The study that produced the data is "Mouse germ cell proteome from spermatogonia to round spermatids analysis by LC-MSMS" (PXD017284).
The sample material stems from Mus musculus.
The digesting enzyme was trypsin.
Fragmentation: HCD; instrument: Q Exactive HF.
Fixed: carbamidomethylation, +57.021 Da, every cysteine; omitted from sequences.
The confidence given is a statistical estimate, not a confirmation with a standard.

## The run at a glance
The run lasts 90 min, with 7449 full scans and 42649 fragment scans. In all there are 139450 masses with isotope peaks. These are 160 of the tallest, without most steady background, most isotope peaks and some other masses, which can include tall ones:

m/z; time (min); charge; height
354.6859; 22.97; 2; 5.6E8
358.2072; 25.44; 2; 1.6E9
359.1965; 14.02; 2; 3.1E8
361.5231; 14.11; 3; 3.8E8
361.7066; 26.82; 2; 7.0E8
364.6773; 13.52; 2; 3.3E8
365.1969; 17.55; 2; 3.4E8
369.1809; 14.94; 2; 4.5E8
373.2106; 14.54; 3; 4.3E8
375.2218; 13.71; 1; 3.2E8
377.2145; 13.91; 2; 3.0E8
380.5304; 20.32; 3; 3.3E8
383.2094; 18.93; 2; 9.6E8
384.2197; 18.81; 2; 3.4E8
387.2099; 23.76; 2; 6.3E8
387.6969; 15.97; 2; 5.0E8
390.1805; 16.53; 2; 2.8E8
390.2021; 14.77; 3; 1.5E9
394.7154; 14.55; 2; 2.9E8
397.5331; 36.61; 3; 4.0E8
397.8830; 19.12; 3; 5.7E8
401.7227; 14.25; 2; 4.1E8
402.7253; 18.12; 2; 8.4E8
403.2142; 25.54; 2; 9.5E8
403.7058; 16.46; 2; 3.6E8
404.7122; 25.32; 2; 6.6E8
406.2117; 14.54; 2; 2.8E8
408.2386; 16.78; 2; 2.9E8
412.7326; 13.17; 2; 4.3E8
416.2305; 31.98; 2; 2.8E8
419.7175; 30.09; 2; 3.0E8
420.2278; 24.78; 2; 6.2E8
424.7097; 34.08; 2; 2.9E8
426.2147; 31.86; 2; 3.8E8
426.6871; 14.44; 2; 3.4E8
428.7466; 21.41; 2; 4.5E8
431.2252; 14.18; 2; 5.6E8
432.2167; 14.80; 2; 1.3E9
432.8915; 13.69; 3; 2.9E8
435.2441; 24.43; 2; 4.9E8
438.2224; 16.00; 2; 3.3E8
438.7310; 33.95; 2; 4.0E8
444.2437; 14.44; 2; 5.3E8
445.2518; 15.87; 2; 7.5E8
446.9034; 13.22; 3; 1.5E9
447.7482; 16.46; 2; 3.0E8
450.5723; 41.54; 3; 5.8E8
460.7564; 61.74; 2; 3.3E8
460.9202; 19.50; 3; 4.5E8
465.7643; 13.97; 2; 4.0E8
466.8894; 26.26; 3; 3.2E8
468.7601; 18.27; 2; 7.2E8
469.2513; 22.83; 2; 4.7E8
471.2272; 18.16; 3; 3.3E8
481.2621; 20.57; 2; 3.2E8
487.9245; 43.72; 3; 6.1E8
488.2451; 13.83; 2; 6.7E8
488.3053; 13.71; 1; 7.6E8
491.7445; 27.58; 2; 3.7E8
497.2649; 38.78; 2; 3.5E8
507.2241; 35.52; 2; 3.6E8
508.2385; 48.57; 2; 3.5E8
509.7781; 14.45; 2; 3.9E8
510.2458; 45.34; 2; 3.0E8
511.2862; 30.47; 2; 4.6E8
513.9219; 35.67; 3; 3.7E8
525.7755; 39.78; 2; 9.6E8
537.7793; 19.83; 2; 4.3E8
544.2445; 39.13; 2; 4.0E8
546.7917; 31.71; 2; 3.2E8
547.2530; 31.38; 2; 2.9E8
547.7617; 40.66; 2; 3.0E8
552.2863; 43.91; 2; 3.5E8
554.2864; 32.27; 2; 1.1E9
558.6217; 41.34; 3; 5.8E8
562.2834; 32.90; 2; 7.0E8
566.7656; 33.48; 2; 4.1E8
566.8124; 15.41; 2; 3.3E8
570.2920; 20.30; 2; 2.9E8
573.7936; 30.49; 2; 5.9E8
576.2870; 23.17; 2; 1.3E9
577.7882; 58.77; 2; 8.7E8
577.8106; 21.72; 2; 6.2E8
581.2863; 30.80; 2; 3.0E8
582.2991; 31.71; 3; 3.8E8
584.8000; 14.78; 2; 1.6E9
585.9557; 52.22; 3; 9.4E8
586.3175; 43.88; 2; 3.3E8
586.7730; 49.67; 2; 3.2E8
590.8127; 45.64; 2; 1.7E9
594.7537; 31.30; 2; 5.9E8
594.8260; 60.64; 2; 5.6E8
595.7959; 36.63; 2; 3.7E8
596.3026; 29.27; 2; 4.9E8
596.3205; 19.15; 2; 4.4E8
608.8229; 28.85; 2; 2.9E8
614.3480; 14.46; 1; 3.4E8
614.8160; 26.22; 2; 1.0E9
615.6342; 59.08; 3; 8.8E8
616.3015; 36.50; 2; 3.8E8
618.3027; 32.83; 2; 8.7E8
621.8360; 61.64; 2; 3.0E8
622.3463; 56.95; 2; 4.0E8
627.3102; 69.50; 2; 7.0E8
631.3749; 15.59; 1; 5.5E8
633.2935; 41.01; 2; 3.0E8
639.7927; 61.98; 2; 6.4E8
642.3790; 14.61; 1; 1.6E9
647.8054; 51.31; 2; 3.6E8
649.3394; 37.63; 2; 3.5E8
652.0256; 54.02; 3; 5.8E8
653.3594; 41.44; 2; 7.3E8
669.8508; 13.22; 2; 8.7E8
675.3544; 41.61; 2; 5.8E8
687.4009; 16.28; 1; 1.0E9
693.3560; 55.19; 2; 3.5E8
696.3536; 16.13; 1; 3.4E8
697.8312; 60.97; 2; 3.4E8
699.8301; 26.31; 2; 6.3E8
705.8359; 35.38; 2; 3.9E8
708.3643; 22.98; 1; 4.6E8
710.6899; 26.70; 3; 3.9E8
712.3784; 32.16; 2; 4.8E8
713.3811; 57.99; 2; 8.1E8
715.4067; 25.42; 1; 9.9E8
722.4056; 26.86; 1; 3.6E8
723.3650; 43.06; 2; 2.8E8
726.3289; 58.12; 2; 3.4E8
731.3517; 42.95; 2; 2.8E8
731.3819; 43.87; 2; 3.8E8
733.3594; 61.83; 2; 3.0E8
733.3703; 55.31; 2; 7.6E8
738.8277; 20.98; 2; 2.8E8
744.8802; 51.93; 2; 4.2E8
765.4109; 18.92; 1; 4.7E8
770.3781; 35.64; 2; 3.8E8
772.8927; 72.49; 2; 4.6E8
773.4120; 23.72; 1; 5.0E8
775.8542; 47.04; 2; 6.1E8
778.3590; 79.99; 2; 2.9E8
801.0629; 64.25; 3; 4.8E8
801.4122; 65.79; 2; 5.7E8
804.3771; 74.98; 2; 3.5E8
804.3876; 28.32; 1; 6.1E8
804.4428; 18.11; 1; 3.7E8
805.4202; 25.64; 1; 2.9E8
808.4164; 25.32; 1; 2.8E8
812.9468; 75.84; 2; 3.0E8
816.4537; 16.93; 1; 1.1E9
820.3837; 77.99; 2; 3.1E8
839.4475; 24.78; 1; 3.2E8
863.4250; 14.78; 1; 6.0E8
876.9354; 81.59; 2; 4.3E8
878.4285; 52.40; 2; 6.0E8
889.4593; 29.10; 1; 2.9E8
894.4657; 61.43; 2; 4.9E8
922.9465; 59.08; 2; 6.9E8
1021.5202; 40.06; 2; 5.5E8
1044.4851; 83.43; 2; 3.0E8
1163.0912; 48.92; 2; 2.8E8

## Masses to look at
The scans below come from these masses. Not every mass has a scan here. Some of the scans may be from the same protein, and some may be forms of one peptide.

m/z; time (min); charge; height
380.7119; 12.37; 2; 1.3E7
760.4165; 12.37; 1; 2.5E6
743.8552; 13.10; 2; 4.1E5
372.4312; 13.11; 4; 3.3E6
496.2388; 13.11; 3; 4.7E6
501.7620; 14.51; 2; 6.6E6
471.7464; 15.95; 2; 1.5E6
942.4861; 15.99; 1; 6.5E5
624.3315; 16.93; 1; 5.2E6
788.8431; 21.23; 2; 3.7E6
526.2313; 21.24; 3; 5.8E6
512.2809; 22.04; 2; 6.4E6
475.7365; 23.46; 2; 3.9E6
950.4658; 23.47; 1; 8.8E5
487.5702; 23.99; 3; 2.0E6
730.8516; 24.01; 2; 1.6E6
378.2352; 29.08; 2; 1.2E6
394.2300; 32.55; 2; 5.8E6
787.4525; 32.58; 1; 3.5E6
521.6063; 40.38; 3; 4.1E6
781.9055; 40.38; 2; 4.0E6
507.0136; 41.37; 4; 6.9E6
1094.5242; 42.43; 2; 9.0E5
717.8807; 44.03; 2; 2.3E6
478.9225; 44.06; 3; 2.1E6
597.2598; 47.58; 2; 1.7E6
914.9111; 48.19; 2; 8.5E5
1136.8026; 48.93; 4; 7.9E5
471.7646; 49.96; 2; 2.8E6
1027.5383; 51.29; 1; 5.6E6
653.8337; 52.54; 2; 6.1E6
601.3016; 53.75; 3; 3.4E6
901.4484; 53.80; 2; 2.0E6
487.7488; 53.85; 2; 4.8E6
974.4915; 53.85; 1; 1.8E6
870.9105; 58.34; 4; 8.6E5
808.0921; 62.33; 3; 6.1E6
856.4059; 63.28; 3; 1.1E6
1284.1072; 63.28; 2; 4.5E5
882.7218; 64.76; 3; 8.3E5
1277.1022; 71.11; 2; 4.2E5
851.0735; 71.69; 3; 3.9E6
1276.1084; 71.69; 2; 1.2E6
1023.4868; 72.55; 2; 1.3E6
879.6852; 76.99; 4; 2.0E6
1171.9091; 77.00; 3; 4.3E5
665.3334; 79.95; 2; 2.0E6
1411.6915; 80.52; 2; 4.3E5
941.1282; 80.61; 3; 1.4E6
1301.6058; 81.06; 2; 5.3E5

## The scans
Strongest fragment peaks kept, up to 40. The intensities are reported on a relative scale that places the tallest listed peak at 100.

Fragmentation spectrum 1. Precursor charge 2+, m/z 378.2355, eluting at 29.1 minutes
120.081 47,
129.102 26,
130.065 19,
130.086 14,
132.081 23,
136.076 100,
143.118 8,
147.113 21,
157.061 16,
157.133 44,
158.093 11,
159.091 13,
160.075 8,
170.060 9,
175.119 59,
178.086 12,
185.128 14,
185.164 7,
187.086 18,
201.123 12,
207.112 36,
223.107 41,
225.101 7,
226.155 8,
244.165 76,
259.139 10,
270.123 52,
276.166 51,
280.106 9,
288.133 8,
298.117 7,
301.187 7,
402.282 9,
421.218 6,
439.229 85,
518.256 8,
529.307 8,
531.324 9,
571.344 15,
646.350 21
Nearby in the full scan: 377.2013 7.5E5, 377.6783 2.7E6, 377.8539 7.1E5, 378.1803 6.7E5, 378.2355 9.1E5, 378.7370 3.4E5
Proposed sequence: AIVIDPK, probable
Labelled peaks:
m/z 147.113: y1
m/z 244.165: y2
m/z 571.344: y5
m/z 185.128: b2
m/z 129.102: y1-H2O
m/z 130.086: y1-NH3
m/z 226.155: y2-H2O
m/z 157.133: a2

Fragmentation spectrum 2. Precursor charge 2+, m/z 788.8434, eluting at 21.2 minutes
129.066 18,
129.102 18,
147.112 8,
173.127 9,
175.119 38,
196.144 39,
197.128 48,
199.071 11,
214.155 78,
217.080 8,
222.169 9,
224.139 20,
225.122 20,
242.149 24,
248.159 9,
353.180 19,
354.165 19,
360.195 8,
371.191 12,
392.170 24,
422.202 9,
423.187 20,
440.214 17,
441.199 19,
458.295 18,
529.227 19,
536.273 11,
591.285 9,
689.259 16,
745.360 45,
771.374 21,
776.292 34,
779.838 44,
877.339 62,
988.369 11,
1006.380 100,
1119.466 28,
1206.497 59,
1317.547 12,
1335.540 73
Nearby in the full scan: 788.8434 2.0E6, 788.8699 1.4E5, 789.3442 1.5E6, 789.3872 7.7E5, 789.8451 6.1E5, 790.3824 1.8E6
Proposed sequence: QIESIETSCHGCR, confident
Labelled peaks:
m/z 175.119: y1
m/z 392.170: y3
m/z 529.227: y4
m/z 689.259: y5
m/z 776.292: y6
m/z 877.339: y7
m/z 1006.380: y8
m/z 1119.466: y9
m/z 1206.497: y10
m/z 1335.540: y11
m/z 242.149: b2
m/z 371.191: b3
m/z 988.369: y8-H2O
m/z 224.139: b2-H2O
m/z 225.122: b2-NH3
m/z 353.180: b3-H2O
m/z 354.165: b3-NH3
m/z 440.214: b4-H2O
m/z 441.199: b4-NH3
m/z 214.155: a2
m/z 779.838: parent-H2O(2+)
m/z 199.071: int ES-H2O
m/z 217.080: int ES

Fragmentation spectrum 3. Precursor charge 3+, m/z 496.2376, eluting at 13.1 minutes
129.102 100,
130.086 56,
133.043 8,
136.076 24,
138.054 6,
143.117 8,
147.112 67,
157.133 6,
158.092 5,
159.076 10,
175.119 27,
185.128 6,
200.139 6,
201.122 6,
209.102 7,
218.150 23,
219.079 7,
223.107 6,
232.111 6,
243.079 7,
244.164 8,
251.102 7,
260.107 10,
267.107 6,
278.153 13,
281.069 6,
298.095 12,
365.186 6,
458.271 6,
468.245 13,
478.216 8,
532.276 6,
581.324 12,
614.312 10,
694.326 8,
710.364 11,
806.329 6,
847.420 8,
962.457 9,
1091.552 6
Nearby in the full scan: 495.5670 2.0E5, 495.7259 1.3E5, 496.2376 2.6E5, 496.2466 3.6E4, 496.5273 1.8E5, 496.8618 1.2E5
Proposed sequence: VCHKDHEISYAK, confident
Labelled peaks:
m/z 147.112: y1
m/z 218.150: y2
m/z 468.245: y4
m/z 581.324: y5
m/z 710.364: y6
m/z 847.420: y7
m/z 962.457: y8
m/z 614.312: y10(2+)
m/z 694.326: y11(2+)
m/z 260.107: b2
m/z 129.102: y1-H2O
m/z 130.086: y1-NH3
m/z 200.139: y2-H2O
m/z 201.122: y2-NH3
m/z 232.111: a2
m/z 223.107: int SY-CO
m/z 251.102: int SY
m/z 267.107: int HE
m/z 298.095: int CH
m/z 133.043: immonium C(cam)
m/z 136.076: immonium Y

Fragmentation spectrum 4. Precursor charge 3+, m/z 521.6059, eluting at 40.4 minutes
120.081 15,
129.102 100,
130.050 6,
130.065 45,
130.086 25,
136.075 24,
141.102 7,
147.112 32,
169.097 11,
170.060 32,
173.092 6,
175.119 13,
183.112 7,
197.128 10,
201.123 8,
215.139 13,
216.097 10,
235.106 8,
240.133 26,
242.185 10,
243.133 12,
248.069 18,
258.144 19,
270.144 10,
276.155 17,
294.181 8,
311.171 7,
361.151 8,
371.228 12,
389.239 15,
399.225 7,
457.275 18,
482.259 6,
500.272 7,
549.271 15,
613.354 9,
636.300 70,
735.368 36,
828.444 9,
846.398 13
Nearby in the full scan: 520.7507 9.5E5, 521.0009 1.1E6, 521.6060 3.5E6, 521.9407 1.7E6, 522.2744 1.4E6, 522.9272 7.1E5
Proposed sequence: LKELESQVSCLEK, confident
Labelled peaks:
m/z 147.112: y1
m/z 276.155: y2
m/z 389.239: y3
m/z 549.271: y4
m/z 636.300: y5
m/z 735.368: y6
m/z 242.185: b2
m/z 371.228: b3
m/z 613.354: b5
m/z 828.444: b7
m/z 129.102: y1-H2O
m/z 130.086: y1-NH3
m/z 258.144: y2-H2O
m/z 846.398: y7-NH3
m/z 361.151: int SCL
m/z 500.272: int KELE

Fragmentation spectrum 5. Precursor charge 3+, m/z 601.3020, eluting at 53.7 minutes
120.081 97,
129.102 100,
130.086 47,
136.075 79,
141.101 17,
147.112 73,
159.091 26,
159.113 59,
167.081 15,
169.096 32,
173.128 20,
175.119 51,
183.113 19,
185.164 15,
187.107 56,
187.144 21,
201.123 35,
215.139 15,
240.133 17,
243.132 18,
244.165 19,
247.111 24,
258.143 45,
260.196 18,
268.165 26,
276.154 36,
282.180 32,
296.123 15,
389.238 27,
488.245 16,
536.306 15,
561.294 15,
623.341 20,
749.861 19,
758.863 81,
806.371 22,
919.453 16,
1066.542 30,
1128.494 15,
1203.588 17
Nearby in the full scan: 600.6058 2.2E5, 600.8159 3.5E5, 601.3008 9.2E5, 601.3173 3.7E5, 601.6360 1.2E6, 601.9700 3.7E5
Proposed sequence: VSVPSEHSENLSFLEK, confident
Labelled peaks:
m/z 147.112: y1
m/z 276.154: y2
m/z 389.238: y3
m/z 536.306: y4
m/z 623.341: y5
m/z 1066.542: y9
m/z 1203.588: y10
m/z 758.863: y13(2+)
m/z 187.107: b2
m/z 129.102: y1-H2O
m/z 130.086: y1-NH3
m/z 258.143: y2-H2O
m/z 749.861: y13-H2O(2+)
m/z 169.096: b2-H2O
m/z 268.165: b3-H2O
m/z 159.113: a2
m/z 173.128: int LS-CO
m/z 183.113: int LS-H2O
m/z 201.123: int LS
m/z 215.139: int LE-CO
m/z 243.132: int LE
m/z 120.081: immonium F

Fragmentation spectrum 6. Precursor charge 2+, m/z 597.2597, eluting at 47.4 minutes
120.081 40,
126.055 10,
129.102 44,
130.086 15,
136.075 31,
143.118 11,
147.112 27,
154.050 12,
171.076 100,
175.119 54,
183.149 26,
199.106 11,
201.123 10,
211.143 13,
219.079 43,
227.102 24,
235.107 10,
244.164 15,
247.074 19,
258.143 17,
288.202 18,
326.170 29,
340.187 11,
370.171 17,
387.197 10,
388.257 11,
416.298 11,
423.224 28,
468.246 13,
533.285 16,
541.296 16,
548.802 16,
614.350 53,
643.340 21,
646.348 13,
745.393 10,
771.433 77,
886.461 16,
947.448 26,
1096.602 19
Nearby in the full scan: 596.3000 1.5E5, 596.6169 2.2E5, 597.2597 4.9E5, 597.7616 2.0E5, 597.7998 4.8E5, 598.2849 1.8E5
Proposed sequence: N[Deamidated]MDSMPELQK, confident
Labelled peaks:
m/z 147.112: y1
m/z 388.257: y3
m/z 614.350: y5
m/z 745.393: y6
m/z 947.448: y8
m/z 247.074: b2
m/z 129.102: y1-H2O
m/z 130.086: y1-NH3
m/z 258.143: y2-NH3
m/z 219.079: a2
m/z 340.187: int PEL
m/z 468.246: int PELQ

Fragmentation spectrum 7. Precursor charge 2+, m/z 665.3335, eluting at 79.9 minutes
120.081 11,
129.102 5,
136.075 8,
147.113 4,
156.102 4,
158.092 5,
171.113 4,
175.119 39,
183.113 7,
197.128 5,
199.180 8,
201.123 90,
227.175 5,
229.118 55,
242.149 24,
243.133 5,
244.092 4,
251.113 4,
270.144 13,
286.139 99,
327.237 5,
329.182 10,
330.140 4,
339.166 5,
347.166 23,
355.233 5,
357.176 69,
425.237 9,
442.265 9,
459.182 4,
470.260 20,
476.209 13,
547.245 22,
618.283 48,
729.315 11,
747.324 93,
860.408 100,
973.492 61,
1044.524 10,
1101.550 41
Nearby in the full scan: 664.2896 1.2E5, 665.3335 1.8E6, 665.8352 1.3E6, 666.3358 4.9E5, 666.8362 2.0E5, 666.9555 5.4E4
Proposed sequence: DLGALIEAAEGDR, confident
Labelled peaks:
m/z 175.119: y1
m/z 347.166: y3
m/z 476.209: y4
m/z 547.245: y5
m/z 618.283: y6
m/z 747.324: y7
m/z 860.408: y8
m/z 973.492: y9
m/z 1044.524: y10
m/z 1101.550: y11
m/z 229.118: b2
m/z 286.139: b3
m/z 357.176: b4
m/z 470.260: b5
m/z 158.092: y1-NH3
m/z 330.140: y3-NH3
m/z 459.182: y4-NH3
m/z 729.315: y7-H2O
m/z 339.166: b4-H2O
m/z 201.123: a2
m/z 329.182: a4
m/z 442.265: a5
m/z 171.113: int LG
m/z 199.180: int LI-CO
m/z 227.175: int LI
m/z 242.149: int LGA
m/z 243.133: int IE
m/z 355.233: int LGAL

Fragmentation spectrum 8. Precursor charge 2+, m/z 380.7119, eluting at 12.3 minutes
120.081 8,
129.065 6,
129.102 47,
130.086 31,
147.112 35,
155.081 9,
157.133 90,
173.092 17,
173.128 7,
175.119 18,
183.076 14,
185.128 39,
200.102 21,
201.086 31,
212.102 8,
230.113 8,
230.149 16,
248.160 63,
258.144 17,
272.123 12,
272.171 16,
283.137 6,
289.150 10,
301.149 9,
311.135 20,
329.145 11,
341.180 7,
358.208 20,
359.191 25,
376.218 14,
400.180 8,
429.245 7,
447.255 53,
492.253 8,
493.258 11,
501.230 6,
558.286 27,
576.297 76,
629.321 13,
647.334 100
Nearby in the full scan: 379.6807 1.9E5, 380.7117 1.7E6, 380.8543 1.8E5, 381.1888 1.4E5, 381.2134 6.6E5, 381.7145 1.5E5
Proposed sequence: LAEAQTK, confident
Labelled peaks:
m/z 147.112: y1
m/z 248.160: y2
m/z 376.218: y3
m/z 447.255: y4
m/z 576.297: y5
m/z 647.334: y6
m/z 185.128: b2
m/z 129.102: y1-H2O
m/z 130.086: y1-NH3
m/z 230.149: y2-H2O
m/z 358.208: y3-H2O
m/z 359.191: y3-NH3
m/z 429.245: y4-H2O
m/z 558.286: y5-H2O
m/z 629.321: y6-H2O
m/z 157.133: a2
m/z 173.092: int AE-CO
m/z 183.076: int AE-H2O
m/z 200.102: int AQ
m/z 201.086: int AE
m/z 212.102: int QT-H2O
m/z 230.113: int QT
m/z 272.123: int AEA
m/z 283.137: int AQT-H2O
m/z 301.149: int AQT
m/z 311.135: int EAQ-H2O
m/z 329.145: int EAQ
m/z 400.180: int AEAQ

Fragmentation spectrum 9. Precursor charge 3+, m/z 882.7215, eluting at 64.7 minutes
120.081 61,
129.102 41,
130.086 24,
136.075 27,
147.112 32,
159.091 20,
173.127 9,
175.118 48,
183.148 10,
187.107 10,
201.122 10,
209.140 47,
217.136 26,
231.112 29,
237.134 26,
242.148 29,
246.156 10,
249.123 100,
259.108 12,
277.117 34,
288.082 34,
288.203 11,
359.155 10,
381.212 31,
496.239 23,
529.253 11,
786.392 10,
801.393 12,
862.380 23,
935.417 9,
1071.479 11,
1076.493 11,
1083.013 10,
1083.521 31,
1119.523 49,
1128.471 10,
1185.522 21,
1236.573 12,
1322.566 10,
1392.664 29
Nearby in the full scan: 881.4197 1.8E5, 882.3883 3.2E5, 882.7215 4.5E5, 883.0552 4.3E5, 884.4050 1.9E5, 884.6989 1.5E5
Proposed sequence: EFLN[Deamidated]GDVFSQNAHSCQNTVDFSK with an M+1 precursor, likely or EFLNGDVFSQN[Deamidated]AHSCQNTVDFSK with an M+1 precursor, unlikely or EFLNGDVFSQ[Deamidated]NAHSCQNTVDFSK with an M+1 precursor, unlikely
Labelled peaks, assuming the first:
m/z 147.112: y1
m/z 381.212: y3
m/z 496.239: y4
m/z 1185.522: y10
m/z 1322.566: y11
m/z 935.417: y16(2+)
m/z 1128.471: y20(2+)
m/z 277.117: b2
m/z 129.102: y1-H2O
m/z 130.086: y1-NH3
m/z 259.108: b2-H2O
m/z 249.123: a2
m/z 288.082: int N[Deamidated]GD
m/z 120.081: immonium F

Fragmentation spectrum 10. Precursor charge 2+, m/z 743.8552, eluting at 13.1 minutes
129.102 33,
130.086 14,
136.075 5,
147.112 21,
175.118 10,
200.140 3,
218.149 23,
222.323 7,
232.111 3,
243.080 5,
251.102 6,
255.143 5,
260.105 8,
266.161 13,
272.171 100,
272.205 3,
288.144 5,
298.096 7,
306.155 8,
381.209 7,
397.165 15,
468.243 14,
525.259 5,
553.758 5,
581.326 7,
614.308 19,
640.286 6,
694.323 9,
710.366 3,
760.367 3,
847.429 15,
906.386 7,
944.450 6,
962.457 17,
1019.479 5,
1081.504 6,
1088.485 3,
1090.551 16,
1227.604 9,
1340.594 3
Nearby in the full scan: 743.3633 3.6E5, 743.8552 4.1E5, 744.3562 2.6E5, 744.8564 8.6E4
Same neutral mass as scan 3, in a different charge state and at about the same time. Recurring here: scan 3's y2, y4, y5, y6, y7, y8, y10(2+) and y11(2+).
Proposed sequence: VCHKDHEISYAK, confident
Labelled peaks:
m/z 147.112: y1
m/z 218.149: y2
m/z 381.209: y3
m/z 468.243: y4
m/z 581.326: y5
m/z 710.366: y6
m/z 847.429: y7
m/z 962.457: y8
m/z 1090.551: y9
m/z 1227.604: y10
m/z 614.308: y10(2+)
m/z 694.323: y11(2+)
m/z 260.105: b2
m/z 397.165: b3
m/z 525.259: b4
m/z 640.286: b5
m/z 906.386: b7
m/z 1019.479: b8
m/z 553.758: b9(2+)
m/z 1340.594: b11
m/z 129.102: y1-H2O
m/z 130.086: y1-NH3
m/z 200.140: y2-H2O
m/z 944.450: y8-H2O
m/z 1088.485: b9-H2O
m/z 232.111: a2
m/z 251.102: int SY
m/z 266.161: int HK
m/z 298.096: int CH
m/z 136.075: immonium Y

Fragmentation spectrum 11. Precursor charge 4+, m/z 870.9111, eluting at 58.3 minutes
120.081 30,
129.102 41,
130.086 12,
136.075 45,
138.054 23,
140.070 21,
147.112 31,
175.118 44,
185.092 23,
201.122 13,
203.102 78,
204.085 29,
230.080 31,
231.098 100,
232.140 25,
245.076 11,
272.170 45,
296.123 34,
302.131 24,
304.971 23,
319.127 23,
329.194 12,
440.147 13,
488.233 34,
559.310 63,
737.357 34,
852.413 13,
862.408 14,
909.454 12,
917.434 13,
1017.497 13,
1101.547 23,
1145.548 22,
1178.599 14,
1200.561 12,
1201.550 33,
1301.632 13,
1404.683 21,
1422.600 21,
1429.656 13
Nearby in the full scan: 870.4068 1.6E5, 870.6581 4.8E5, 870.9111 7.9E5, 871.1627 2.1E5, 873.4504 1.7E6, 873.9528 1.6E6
Proposed sequence: TEADSNMQTEAVNSALIDKTDVQAYSHPEVSK with an M+2 precursor, probable
Labelled peaks:
m/z 147.112: y1
m/z 559.310: y5
m/z 1017.497: y9
m/z 1145.548: y10
m/z 852.413: y15(2+)
m/z 1101.547: y20(2+)
m/z 1301.632: y24(2+)
m/z 231.098: b2
m/z 302.131: b3
m/z 129.102: y1-H2O
m/z 130.086: y1-NH3
m/z 203.102: a2
m/z 136.075: immonium Y

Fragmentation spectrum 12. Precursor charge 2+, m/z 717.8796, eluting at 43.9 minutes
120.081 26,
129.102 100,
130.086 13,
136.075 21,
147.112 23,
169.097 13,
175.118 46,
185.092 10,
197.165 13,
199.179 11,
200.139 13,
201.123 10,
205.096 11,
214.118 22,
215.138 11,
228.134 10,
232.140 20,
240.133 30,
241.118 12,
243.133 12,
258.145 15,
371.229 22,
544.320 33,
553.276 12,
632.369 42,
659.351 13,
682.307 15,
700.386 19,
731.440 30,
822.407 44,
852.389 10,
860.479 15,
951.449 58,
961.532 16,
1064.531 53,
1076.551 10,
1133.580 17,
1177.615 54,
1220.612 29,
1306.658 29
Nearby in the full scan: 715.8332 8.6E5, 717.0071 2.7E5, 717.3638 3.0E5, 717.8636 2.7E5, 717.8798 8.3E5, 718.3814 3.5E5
Proposed sequence: KELLEYDLQQR, confident
Labelled peaks:
m/z 175.118: y1
m/z 544.320: y4
m/z 659.351: y5
m/z 822.407: y6
m/z 951.449: y7
m/z 1064.531: y8
m/z 1177.615: y9
m/z 1306.658: y10
m/z 258.145: b2
m/z 371.229: b3
m/z 240.133: b2-H2O
m/z 241.118: b2-NH3
m/z 215.138: int EL-CO
m/z 243.133: int EL
m/z 136.075: immonium Y

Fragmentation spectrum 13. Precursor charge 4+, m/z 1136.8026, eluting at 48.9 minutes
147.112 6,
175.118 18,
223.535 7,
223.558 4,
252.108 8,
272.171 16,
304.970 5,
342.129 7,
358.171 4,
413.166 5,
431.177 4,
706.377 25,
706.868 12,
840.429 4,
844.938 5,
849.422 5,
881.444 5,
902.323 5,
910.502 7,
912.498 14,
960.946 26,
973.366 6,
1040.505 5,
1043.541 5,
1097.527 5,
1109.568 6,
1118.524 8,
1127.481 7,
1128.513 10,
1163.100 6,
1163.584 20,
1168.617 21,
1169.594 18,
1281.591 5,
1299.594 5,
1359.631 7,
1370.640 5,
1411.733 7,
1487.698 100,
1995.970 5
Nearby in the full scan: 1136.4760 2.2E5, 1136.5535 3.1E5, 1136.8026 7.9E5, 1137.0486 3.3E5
Proposed sequence: unidentified

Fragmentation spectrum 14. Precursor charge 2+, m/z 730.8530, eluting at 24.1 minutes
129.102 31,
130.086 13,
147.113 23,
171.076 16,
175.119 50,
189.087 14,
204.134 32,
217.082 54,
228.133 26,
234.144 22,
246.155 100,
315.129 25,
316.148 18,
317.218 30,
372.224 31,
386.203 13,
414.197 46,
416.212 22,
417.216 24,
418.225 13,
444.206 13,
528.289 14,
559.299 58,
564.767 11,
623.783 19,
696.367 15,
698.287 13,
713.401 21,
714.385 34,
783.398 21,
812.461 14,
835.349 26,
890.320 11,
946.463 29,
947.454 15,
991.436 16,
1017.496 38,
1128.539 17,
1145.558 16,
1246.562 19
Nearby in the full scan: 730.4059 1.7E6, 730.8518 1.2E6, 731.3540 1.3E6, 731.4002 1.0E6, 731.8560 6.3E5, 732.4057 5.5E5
Proposed sequence: TDVQAYSHPEVSK, confident
Labelled peaks:
m/z 147.113: y1
m/z 234.144: y2
m/z 696.367: y6
m/z 783.398: y7
m/z 946.463: y8
m/z 1017.496: y9
m/z 1145.558: y10
m/z 217.082: b2
m/z 316.148: b3
m/z 444.206: b4
m/z 129.102: y1-H2O
m/z 130.086: y1-NH3
m/z 1128.539: y10-NH3
m/z 564.767: y10-NH3(2+)
m/z 189.087: a2
m/z 416.212: a4
m/z 414.197: int DVQA

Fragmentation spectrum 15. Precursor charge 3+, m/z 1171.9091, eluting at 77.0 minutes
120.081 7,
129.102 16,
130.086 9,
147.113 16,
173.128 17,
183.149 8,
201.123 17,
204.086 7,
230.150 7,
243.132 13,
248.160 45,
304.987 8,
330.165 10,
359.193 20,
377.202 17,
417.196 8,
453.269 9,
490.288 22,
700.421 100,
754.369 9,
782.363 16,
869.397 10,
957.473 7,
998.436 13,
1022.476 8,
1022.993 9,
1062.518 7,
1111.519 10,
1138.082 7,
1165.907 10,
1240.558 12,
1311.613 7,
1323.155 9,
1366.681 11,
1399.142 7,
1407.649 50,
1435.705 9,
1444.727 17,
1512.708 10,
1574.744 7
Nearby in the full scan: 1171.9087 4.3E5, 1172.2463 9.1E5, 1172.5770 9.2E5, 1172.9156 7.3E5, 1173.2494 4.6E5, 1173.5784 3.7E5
Proposed sequence: SLESLDHSEIEAFSNVERPSVEGSVDPLLETK, probable
Labelled peaks:
m/z 147.113: y1
m/z 248.160: y2
m/z 377.202: y3
m/z 490.288: y4
m/z 700.421: y6
m/z 1323.155: y24(2+)
m/z 1366.681: y25(2+)
m/z 201.123: b2
m/z 330.165: b3
m/z 417.196: b4
m/z 782.363: b7
m/z 869.397: b8
m/z 998.436: b9
m/z 1111.519: b10
m/z 1240.558: b11
m/z 1311.613: b12
m/z 1022.476: b18(2+)
m/z 1407.649: b26(2+)
m/z 1512.708: b28(2+)
m/z 129.102: y1-H2O
m/z 130.086: y1-NH3
m/z 230.150: y2-H2O
m/z 359.193: y3-H2O
m/z 1399.142: b26-NH3(2+)
m/z 173.128: a2
m/z 754.369: a7
m/z 1165.907: parent-H2O(3+)
m/z 243.132: int LE
m/z 453.269: int PLLE
m/z 120.081: immonium F

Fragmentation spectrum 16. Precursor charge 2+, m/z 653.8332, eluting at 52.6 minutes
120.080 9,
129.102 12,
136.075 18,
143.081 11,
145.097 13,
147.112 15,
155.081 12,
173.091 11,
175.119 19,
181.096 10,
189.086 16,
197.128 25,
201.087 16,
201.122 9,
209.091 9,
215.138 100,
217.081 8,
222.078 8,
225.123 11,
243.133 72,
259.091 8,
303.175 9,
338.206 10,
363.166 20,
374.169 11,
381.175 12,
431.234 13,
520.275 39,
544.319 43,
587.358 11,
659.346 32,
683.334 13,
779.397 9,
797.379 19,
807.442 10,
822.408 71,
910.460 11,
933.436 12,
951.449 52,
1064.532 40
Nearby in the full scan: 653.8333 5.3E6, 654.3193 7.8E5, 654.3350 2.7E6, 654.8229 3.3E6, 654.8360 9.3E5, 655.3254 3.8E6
Against scan 12, the neutral mass is about 128.09 Da lighter. Shared peaks include that scan's y1, y4, y5, y6, y7 and y8. Moved by the same mass: scan 12's b3 to 243.133 (b2 here).
Proposed sequence: ELLEYDLQQR, confident
Labelled peaks:
m/z 175.119: y1
m/z 303.175: y2
m/z 431.234: y3
m/z 544.319: y4
m/z 659.346: y5
m/z 822.408: y6
m/z 951.449: y7
m/z 1064.532: y8
m/z 243.133: b2
m/z 933.436: y7-H2O
m/z 225.123: b2-H2O
m/z 338.206: b3-H2O
m/z 215.138: a2
m/z 136.075: immonium Y
Likely interfering peptide: EPATINYPFEK, 2+, precursor 654.82. Ions: y1 147.112, y4 520.275, y5 683.334, y6 797.379, y7 910.460

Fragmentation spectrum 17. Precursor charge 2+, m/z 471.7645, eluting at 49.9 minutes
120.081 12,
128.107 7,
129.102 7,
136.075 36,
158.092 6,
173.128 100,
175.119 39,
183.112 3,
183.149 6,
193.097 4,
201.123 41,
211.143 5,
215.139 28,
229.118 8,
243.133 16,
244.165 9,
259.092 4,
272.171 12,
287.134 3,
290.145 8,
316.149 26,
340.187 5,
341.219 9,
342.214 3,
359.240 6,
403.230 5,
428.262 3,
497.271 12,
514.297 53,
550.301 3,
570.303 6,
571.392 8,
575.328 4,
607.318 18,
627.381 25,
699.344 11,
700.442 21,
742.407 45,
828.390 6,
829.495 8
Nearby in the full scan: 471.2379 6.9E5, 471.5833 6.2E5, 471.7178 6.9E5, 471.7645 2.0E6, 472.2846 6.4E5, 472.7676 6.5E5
Proposed sequence: SIDIPLER, confident
Labelled peaks:
m/z 175.119: y1
m/z 514.297: y4
m/z 627.381: y5
m/z 742.407: y6
m/z 201.123: b2
m/z 316.149: b3
m/z 158.092: y1-NH3
m/z 287.134: y2-NH3
m/z 497.271: y4-NH3
m/z 183.112: b2-H2O
m/z 173.128: a2
m/z 183.149: int IP-CO
m/z 211.143: int IP
m/z 215.139: int LE-CO
m/z 229.118: int ID
m/z 243.133: int LE
m/z 340.187: int PLE

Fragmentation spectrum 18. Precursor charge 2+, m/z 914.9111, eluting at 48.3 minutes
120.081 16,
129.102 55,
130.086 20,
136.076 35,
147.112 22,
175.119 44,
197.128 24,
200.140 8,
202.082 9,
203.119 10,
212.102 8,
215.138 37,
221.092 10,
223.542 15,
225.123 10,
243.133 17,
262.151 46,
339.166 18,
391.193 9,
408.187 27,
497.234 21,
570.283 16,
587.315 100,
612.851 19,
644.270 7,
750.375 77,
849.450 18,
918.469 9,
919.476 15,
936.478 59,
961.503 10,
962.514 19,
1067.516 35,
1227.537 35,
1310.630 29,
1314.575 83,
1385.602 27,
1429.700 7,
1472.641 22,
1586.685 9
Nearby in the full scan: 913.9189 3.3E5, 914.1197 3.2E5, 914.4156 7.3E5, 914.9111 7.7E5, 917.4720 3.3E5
Proposed sequence: EINSASCMSVYPVESR, confident
Labelled peaks:
m/z 175.119: y1
m/z 262.151: y2
m/z 391.193: y3
m/z 587.315: y5
m/z 750.375: y6
m/z 849.450: y7
m/z 936.478: y8
m/z 1067.516: y9
m/z 1227.537: y10
m/z 1314.575: y11
m/z 1385.602: y12
m/z 1472.641: y13
m/z 1586.685: y14
m/z 243.133: b2
m/z 570.283: y5-NH3
m/z 918.469: y8-H2O
m/z 225.123: b2-H2O
m/z 339.166: b3-H2O
m/z 497.234: b5-H2O
m/z 215.138: a2
m/z 197.128: int PV
m/z 202.082: int NS
m/z 136.076: immonium Y

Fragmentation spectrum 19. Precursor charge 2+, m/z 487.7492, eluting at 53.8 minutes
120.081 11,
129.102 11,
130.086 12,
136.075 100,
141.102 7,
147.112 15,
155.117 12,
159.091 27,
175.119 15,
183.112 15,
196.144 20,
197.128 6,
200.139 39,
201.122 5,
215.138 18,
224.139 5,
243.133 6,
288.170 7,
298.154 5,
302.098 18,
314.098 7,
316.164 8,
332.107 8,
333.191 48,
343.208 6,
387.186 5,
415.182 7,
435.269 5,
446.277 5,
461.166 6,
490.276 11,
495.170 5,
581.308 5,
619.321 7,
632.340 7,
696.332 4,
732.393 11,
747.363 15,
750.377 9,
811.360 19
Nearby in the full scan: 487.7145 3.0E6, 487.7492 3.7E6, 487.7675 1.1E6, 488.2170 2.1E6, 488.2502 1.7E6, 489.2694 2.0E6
Proposed sequence: NLDADIWK, confident
Labelled peaks:
m/z 147.112: y1
m/z 333.191: y2
m/z 446.277: y3
m/z 632.340: y5
m/z 747.363: y6
m/z 129.102: y1-H2O
m/z 130.086: y1-NH3
m/z 316.164: y2-NH3
m/z 811.360: b7-NH3
m/z 200.139: a2
m/z 302.098: int DAD
m/z 415.182: int LDAD
m/z 159.091: immonium W

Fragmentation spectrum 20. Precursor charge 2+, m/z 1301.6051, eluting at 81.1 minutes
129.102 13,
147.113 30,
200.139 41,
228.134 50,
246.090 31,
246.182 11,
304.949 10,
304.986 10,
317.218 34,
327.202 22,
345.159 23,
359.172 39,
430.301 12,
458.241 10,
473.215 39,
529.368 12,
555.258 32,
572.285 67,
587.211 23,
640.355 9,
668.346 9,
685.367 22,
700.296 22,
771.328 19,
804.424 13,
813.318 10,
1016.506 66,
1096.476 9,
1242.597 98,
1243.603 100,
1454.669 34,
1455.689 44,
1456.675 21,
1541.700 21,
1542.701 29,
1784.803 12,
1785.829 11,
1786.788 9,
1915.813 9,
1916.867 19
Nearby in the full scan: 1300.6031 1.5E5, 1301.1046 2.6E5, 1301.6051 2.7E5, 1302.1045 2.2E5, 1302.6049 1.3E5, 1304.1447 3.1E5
Proposed sequence: NLMNVLMNESPDPEPDCDVLAVK with an M+2 precursor, confident
Labelled peaks:
m/z 147.113: y1
m/z 246.182: y2
m/z 317.218: y3
m/z 430.301: y4
m/z 529.368: y5
m/z 804.424: y7
m/z 1016.506: y9
m/z 1242.597: y11
m/z 1454.669: y13
m/z 1541.700: y14
m/z 1784.803: y16
m/z 1915.813: y17
m/z 228.134: b2
m/z 359.172: b3
m/z 473.215: b4
m/z 572.285: b5
m/z 685.367: b6
m/z 129.102: y1-H2O
m/z 555.258: b5-NH3
m/z 668.346: b6-NH3
m/z 200.139: a2
m/z 246.090: int MN
m/z 327.202: int NVL
m/z 345.159: int MNV
m/z 458.241: int LMNV
m/z 587.211: int PDCDV
m/z 700.296: int PDCDVL
m/z 1243.603: y11 isotope
m/z 1542.701: y14 isotope

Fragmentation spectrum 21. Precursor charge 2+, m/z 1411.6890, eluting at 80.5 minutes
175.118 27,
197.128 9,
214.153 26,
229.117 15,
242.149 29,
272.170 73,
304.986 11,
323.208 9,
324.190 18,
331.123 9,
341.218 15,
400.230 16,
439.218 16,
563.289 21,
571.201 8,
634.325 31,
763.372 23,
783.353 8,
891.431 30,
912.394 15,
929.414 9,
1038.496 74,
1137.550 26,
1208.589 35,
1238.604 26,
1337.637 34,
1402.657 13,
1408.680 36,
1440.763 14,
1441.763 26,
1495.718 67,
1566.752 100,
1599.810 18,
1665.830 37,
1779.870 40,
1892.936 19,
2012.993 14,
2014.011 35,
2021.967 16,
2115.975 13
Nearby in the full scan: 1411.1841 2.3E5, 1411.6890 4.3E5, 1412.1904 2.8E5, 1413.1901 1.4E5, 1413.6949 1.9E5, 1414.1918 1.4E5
Proposed sequence: QIVSQDEELNVASAEAVFQEAYQPR with an M+1 precursor, probable
Labelled peaks:
m/z 175.118: y1
m/z 272.170: y2
m/z 400.230: y3
m/z 563.289: y4
m/z 634.325: y5
m/z 763.372: y6
m/z 891.431: y7
m/z 1038.496: y8
m/z 1137.550: y9
m/z 1208.589: y10
m/z 1337.637: y11
m/z 1408.680: y12
m/z 1495.718: y13
m/z 1566.752: y14
m/z 1665.830: y15
m/z 1779.870: y16
m/z 1892.936: y17
m/z 2021.967: y18
m/z 242.149: b2
m/z 341.218: b3
m/z 929.414: b8
m/z 323.208: b3-H2O
m/z 324.190: b3-NH3
m/z 783.353: b7-NH3
m/z 912.394: b8-NH3
m/z 1238.604: b11-NH3
m/z 214.153: a2
m/z 1402.657: parent-NH3(2+)
m/z 331.123: int SQD

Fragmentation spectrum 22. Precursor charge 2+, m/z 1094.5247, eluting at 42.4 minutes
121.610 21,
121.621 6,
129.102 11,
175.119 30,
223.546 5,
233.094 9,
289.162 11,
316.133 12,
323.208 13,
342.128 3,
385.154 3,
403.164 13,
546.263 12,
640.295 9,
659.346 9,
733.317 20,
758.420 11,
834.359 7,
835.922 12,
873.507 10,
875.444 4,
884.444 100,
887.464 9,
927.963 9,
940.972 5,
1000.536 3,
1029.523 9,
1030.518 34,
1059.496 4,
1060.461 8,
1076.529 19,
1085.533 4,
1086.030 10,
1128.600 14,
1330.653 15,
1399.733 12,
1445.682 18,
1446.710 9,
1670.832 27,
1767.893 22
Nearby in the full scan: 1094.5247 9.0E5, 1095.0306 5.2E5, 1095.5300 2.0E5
Proposed sequence: MTTSPPKDSDQLEVIQENR, confident
Labelled peaks:
m/z 175.119: y1
m/z 289.162: y2
m/z 546.263: y4
m/z 659.346: y5
m/z 758.420: y6
m/z 887.464: y7
m/z 1000.536: y8
m/z 1128.600: y9
m/z 1330.653: y11
m/z 1445.682: y12
m/z 1670.832: y14
m/z 835.922: y14(2+)
m/z 1767.893: y15
m/z 884.444: y15(2+)
m/z 927.963: y16(2+)
m/z 233.094: b2
m/z 1060.461: b10
m/z 875.444: y15-H2O(2+)
m/z 316.133: b3-H2O
m/z 403.164: b4-H2O
m/z 1085.533: parent-H2O(2+)
m/z 1086.030: parent-NH3(2+)
m/z 323.208: int PPK
m/z 640.295: int PPKDSD

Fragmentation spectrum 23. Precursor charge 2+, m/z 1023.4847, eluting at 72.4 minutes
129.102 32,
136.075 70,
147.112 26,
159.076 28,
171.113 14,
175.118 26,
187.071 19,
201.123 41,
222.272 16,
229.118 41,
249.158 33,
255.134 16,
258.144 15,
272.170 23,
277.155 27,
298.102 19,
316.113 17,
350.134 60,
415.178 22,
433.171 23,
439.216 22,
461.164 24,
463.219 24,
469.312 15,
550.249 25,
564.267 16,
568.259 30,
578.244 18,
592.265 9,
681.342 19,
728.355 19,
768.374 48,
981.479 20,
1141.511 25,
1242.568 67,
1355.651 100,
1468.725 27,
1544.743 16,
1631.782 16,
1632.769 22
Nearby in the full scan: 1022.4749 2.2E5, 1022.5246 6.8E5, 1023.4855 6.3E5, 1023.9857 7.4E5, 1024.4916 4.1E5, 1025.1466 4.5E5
Proposed sequence: VEN[Deamidated]AYILTCNVSLEYEK, probable
Labelled peaks:
m/z 147.112: y1
m/z 439.216: y3
m/z 568.259: y4
m/z 681.342: y5
m/z 768.374: y6
m/z 981.479: y8
m/z 1141.511: y9
m/z 1242.568: y10
m/z 1355.651: y11
m/z 1468.725: y12
m/z 1631.782: y13
m/z 229.118: b2
m/z 415.178: b4
m/z 578.244: b5
m/z 129.102: y1-H2O
m/z 258.144: y2-H2O
m/z 550.249: y4-H2O
m/z 201.123: a2
m/z 159.076: int N[Deamidated]A-CO
m/z 187.071: int N[Deamidated]A
m/z 249.158: int YI-CO
m/z 277.155: int YI
m/z 298.102: int EN[Deamidated]A-H2O
m/z 316.113: int EN[Deamidated]A
m/z 350.134: int N[Deamidated]AY
m/z 463.219: int N[Deamidated]AYI
m/z 136.075: immonium Y

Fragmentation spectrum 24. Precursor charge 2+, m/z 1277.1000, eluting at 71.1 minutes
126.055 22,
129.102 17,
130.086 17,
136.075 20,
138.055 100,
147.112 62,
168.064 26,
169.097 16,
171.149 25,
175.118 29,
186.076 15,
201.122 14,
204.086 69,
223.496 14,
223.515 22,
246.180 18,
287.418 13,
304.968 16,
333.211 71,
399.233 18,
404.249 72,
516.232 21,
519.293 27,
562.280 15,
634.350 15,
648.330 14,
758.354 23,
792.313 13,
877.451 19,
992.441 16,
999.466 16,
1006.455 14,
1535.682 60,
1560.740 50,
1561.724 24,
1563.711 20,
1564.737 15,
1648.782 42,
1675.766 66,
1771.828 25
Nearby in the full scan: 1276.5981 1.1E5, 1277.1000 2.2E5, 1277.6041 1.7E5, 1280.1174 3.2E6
Proposed sequence: EIRPLAFECDTLDN[Deamidated]NEMVASVK with an M+1 precursor, probable
Labelled peaks:
m/z 147.112: y1
m/z 246.180: y2
m/z 333.211: y3
m/z 404.249: y4
m/z 634.350: y6
m/z 877.451: y8
m/z 399.233: b3
m/z 1560.740: b13
m/z 1675.766: b14
m/z 129.102: y1-H2O
m/z 130.086: y1-NH3

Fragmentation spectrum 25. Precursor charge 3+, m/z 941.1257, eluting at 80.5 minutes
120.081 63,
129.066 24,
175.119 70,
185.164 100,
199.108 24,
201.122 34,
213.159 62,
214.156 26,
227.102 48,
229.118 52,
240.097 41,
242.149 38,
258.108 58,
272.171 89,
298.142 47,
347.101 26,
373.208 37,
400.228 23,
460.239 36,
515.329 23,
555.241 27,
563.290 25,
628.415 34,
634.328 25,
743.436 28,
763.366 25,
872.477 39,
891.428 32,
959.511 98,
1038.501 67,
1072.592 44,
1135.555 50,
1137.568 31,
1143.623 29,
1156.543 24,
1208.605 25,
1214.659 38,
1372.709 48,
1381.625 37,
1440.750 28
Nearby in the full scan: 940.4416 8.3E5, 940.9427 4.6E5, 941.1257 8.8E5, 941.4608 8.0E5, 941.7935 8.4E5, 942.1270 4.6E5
Proposed sequence: QIVSQDEELNVASAEAVFQEAYQPR, confident
Labelled peaks:
m/z 175.119: y1
m/z 272.171: y2
m/z 400.228: y3
m/z 563.290: y4
m/z 634.328: y5
m/z 763.366: y6
m/z 891.428: y7
m/z 1038.501: y8
m/z 1137.568: y9
m/z 1208.605: y10
m/z 242.149: b2
m/z 1156.543: b10
m/z 214.156: a2
m/z 120.081: immonium F

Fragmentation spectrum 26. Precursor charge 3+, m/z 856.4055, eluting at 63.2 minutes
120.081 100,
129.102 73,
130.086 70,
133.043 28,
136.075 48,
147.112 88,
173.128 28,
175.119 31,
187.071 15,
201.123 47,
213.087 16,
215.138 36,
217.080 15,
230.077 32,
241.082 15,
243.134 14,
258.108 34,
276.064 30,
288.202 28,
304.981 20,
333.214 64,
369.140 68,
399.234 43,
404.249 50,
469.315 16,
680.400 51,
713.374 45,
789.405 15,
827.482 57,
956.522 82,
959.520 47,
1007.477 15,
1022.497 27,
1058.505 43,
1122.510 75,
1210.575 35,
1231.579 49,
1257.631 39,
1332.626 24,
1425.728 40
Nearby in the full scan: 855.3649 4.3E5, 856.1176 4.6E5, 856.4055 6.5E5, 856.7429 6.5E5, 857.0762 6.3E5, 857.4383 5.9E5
Proposed sequence: EIRPLAFECDTLDNNEM[Oxidation]VASVK, confident
Labelled peaks:
m/z 147.112: y1
m/z 333.214: y3
m/z 404.249: y4
m/z 1007.477: y9
m/z 1122.510: y10
m/z 243.134: b2
m/z 399.234: b3
m/z 680.400: b6
m/z 827.482: b7
m/z 956.522: b8
m/z 1231.579: b10
m/z 1332.626: b11
m/z 129.102: y1-H2O
m/z 130.086: y1-NH3
m/z 1058.505: y10-CH4SO
m/z 1210.575: y21-H2O(2+)
m/z 215.138: a2
m/z 217.080: int DT
m/z 230.077: int DN
m/z 276.064: int CD
m/z 120.081: immonium F
m/z 133.043: immonium C(cam)

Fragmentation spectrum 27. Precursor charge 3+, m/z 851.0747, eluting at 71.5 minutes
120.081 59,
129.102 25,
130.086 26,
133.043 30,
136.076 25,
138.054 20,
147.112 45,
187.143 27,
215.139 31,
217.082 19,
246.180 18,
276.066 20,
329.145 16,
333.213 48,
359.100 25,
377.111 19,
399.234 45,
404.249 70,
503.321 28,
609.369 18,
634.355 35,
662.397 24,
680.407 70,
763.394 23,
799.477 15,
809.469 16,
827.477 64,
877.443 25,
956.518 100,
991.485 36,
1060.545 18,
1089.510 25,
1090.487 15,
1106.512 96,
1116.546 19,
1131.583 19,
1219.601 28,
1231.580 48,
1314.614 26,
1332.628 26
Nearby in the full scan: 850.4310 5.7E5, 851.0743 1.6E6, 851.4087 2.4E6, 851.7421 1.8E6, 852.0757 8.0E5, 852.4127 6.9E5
Relative to scan 26, the neutral mass is about 15.99 Da lighter. Shared peaks include scan 26's b6, b7, b8, b10, b11, y1, y3 and y4. Moved by the same mass: that scan's y9 to 991.485, y10 to 1106.512.
Proposed sequence: EIRPLAFECDTLDNNEMVASVK, confident
Labelled peaks:
m/z 147.112: y1
m/z 246.180: y2
m/z 333.213: y3
m/z 404.249: y4
m/z 503.321: y5
m/z 634.355: y6
m/z 763.394: y7
m/z 877.443: y8
m/z 991.485: y9
m/z 1106.512: y10
m/z 1219.601: y11
m/z 399.234: b3
m/z 609.369: b5
m/z 680.407: b6
m/z 827.477: b7
m/z 956.518: b8
m/z 1116.546: b9
m/z 1231.580: b10
m/z 1332.628: b11
m/z 129.102: y1-H2O
m/z 130.086: y1-NH3
m/z 662.397: b6-H2O
m/z 809.469: b7-H2O
m/z 1314.614: b11-H2O
m/z 215.139: a2
m/z 799.477: a7
m/z 217.082: int DT
m/z 276.066: int CD
m/z 359.100: int CDT-H2O
m/z 377.111: int CDT
m/z 120.081: immonium F
m/z 133.043: immonium C(cam)

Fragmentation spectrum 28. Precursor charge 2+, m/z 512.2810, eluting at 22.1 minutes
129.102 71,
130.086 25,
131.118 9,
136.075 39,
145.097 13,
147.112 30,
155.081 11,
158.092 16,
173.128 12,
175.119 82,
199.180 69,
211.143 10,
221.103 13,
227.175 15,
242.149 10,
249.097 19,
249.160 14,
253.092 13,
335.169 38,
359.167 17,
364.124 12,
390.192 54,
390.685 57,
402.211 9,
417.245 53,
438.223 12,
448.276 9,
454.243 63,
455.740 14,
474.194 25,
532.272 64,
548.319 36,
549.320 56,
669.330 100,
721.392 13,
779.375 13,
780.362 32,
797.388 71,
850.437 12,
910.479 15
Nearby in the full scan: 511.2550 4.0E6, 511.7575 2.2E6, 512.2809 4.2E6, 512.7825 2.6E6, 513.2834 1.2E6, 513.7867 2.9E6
Proposed sequence: LLQHDLER, confident
Labelled peaks:
m/z 175.119: y1
m/z 417.245: y3
m/z 532.272: y4
m/z 669.330: y5
m/z 335.169: y5(2+)
m/z 797.388: y6
m/z 910.479: y7
m/z 455.740: y7(2+)
m/z 227.175: b2
m/z 158.092: y1-NH3
m/z 779.375: y6-H2O
m/z 780.362: y6-NH3
m/z 390.192: y6-H2O(2+)
m/z 390.685: y6-NH3(2+)
m/z 199.180: a2
m/z 242.149: int LQ
m/z 253.092: int HD

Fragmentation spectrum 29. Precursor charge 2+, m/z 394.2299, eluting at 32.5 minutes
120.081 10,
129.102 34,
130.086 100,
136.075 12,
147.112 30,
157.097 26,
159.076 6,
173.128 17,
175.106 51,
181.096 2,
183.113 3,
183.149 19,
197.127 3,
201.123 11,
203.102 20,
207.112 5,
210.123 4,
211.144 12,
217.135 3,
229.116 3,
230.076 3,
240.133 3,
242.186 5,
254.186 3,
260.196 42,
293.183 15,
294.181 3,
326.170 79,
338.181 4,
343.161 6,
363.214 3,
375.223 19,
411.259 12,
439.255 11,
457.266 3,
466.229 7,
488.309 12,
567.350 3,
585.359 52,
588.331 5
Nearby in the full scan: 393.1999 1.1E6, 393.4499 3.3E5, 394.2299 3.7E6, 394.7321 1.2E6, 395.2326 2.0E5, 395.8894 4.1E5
Proposed sequence: TTPLDLK, confident
Labelled peaks:
m/z 147.112: y1
m/z 260.196: y2
m/z 375.223: y3
m/z 488.309: y4
m/z 585.359: y5
m/z 293.183: y5(2+)
m/z 203.102: b2
m/z 129.102: y1-H2O
m/z 130.086: y1-NH3
m/z 242.186: y2-H2O
m/z 567.350: y5-H2O
m/z 175.106: a2
m/z 183.149: int PL-CO
m/z 201.123: int LD-CO
m/z 211.144: int PL
m/z 229.116: int LD
m/z 326.170: int PLD
m/z 439.255: int PLDL

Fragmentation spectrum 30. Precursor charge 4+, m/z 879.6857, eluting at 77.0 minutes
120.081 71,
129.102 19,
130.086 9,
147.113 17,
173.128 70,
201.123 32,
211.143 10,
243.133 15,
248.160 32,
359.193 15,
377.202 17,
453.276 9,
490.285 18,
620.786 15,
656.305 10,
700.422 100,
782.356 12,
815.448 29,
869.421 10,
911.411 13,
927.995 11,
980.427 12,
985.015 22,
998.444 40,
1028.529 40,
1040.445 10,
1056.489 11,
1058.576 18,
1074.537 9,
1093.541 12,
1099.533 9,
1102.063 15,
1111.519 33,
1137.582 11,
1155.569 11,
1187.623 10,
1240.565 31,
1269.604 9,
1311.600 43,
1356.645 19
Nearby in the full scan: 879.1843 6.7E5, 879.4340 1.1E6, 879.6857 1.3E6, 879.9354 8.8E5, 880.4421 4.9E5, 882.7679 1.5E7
Proposed sequence: SLESLDHSEIEAFSNVERPSVEGSVDPLLETK with an M+2 precursor, confident
Labelled peaks:
m/z 147.113: y1
m/z 248.160: y2
m/z 377.202: y3
m/z 490.285: y4
m/z 700.422: y6
m/z 815.448: y7
m/z 1058.576: y10
m/z 927.995: y17(2+)
m/z 985.015: y18(2+)
m/z 1028.529: y19(2+)
m/z 1102.063: y20(2+)
m/z 1137.582: y21(2+)
m/z 201.123: b2
m/z 998.444: b9
m/z 1111.519: b10
m/z 1240.565: b11
m/z 620.786: b11(2+)
m/z 1311.600: b12
m/z 656.305: b12(2+)
m/z 129.102: y1-H2O
m/z 130.086: y1-NH3
m/z 359.193: y3-H2O
m/z 1093.541: y20-NH3(2+)
m/z 980.427: b9-H2O
m/z 173.128: a2
m/z 211.143: int PL
m/z 243.133: int LE
m/z 120.081: immonium F

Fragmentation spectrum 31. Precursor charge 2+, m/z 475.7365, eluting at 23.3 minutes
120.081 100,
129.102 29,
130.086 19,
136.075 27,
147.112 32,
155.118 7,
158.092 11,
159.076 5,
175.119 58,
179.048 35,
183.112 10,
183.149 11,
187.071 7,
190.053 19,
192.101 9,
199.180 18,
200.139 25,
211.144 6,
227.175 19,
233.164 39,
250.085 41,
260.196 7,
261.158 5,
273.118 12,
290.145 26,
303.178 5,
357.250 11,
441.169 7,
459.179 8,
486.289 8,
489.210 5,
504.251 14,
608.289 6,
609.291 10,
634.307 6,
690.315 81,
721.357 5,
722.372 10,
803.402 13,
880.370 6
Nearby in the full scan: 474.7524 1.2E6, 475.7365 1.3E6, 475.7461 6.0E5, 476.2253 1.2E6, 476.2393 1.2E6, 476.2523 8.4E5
Proposed sequence: FLGENTNR, confident
Labelled peaks:
m/z 175.119: y1
m/z 504.251: y4
m/z 690.315: y6
m/z 803.402: y7
m/z 261.158: b2
m/z 158.092: y1-NH3
m/z 233.164: a2
m/z 159.076: int GE-CO
m/z 187.071: int GE
m/z 459.179: int ENTN
m/z 120.081: immonium F

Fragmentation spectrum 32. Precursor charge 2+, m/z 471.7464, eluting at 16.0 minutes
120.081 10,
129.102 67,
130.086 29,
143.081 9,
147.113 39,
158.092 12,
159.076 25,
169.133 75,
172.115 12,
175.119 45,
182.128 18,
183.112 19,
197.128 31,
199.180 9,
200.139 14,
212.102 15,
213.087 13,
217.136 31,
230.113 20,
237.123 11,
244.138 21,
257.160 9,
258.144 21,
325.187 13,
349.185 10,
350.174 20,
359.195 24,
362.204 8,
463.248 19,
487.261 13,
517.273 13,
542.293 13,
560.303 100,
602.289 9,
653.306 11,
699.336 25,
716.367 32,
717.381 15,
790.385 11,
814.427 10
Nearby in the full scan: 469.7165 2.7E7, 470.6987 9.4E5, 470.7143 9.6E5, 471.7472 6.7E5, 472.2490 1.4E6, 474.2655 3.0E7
Proposed sequence: DAPVPTNTK, confident
Labelled peaks:
m/z 147.113: y1
m/z 362.204: y3
m/z 463.248: y4
m/z 560.303: y5
m/z 129.102: y1-H2O
m/z 130.086: y1-NH3
m/z 542.293: y5-H2O
m/z 159.076: a2

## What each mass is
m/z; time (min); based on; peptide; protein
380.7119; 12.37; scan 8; LAEAQTK; Rrbp1 (or a close relative)
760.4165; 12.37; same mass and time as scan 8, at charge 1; LAEAQTK; Rrbp1 (or a close relative)
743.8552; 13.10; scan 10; VCHKDHEISYAK; Ubr4
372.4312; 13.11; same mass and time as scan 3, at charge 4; VCHKDHEISYAK; Ubr4
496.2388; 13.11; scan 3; VCHKDHEISYAK; Ubr4
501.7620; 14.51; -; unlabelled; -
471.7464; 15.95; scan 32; DAPVPTNTK; Tasor2
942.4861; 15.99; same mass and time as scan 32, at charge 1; DAPVPTNTK; Tasor2
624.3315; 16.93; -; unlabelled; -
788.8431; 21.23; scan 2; QIESIETSCHGCR; Rnf114
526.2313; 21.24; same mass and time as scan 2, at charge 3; QIESIETSCHGCR; Rnf114
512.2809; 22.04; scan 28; LLQHDLER; Lrrc49
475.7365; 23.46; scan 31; FLGENTNR; Lrrc49
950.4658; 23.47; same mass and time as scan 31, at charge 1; FLGENTNR; Lrrc49
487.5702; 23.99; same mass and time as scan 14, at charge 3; TDVQAYSHPEVSK; Tasor2
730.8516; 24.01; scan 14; TDVQAYSHPEVSK; Tasor2
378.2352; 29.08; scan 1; AIVIDPK; Cdc27
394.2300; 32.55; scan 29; TTPLDLK; Ubr4
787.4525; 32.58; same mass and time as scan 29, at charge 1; TTPLDLK; Ubr4
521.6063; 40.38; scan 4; LKELESQVSCLEK; Rrbp1
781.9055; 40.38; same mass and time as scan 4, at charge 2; LKELESQVSCLEK; Rrbp1
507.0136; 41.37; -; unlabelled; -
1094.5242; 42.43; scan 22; MTTSPPKDSDQLEVIQENR; Ubr4
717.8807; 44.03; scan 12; KELLEYDLQQR; Ubr4
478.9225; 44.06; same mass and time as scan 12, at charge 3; KELLEYDLQQR; Ubr4
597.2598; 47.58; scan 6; N[Deamidated]MDSMPELQK; Upf1
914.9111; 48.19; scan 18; EINSASCMSVYPVESR; Tasor2
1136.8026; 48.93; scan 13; unlabelled; -
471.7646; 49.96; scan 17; SIDIPLER; Mettl16 (or a close relative)
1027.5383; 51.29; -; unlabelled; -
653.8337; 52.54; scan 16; ELLEYDLQQR; Ubr4
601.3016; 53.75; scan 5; VSVPSEHSENLSFLEK; Tasor2
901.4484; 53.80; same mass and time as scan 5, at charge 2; VSVPSEHSENLSFLEK; Tasor2
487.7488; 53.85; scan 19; NLDADIWK; Ubr4
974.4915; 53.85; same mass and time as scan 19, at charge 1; NLDADIWK; Ubr4
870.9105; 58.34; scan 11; TEADSNMQTEAVNSALIDKTDVQAYSHPEVSK with an M+2 precursor; Tasor2
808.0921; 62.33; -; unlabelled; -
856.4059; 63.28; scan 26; EIRPLAFECDTLDNNEM[Oxidation]VASVK; Spaca1
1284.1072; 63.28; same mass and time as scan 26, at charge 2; EIRPLAFECDTLDNNEM[Oxidation]VASVK; Spaca1
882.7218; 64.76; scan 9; EFLN[Deamidated]GDVFSQNAHSCQNTVDFSK with an M+1 precursor (uncertain); Tasor2
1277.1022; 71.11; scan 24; EIRPLAFECDTLDN[Deamidated]NEMVASVK with an M+1 precursor; Spaca1
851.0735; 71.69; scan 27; EIRPLAFECDTLDNNEMVASVK; Spaca1
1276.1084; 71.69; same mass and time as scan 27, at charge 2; EIRPLAFECDTLDNNEMVASVK; Spaca1
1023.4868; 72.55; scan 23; VEN[Deamidated]AYILTCNVSLEYEK; Cct6a
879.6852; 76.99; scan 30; SLESLDHSEIEAFSNVERPSVEGSVDPLLETK with an M+2 precursor; Tasor2
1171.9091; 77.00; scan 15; SLESLDHSEIEAFSNVERPSVEGSVDPLLETK; Tasor2
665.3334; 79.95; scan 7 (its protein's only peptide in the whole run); DLGALIEAAEGDR; Tti2 (rests on one peptide)
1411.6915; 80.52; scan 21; QIVSQDEELNVASAEAVFQEAYQPR with an M+1 precursor; Tasor2
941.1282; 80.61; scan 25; QIVSQDEELNVASAEAVFQEAYQPR; Tasor2
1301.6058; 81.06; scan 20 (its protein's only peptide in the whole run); NLMNVLMNESPDPEPDCDVLAVK with an M+2 precursor; Trappc11 (rests on one peptide)

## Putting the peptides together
- Scans 3, 10, 12, 16, 19, 22 and 29: 6 peptides of E3 ubiquitin-protein ligase UBR4 (Ubr4, A2AN08). These scans cover residues 1470-1488, 1696-1707, 3823-3833, 4113-4119 and 4701-4708 of its 5180 residues.
- Scans 4 and 8: 2 peptides of Ribosome-binding protein 1 (Rrbp1, Q99PL5). These scans cover residues 1189-1201 and 1258-1264 of its 1605 residues. 1 of the peptides could also come from a close relative.
- Scans 5, 9, 11, 14, 15, 18, 21, 25, 30 and 32: 8 peptides of Protein TASOR 2 (Tasor2, Q5DTT3). These scans cover residues 425-433, 822-853, 1330-1345, 1470-1485, 1592-1623, 1705-1727 and 2081-2105 of its 2382 residues.
- Scans 28 and 31: 2 peptides of Leucine-rich repeat-containing protein 49 (Lrrc49, Q91YK0). These scans cover residues 51-58 and 596-603 of its 686 residues.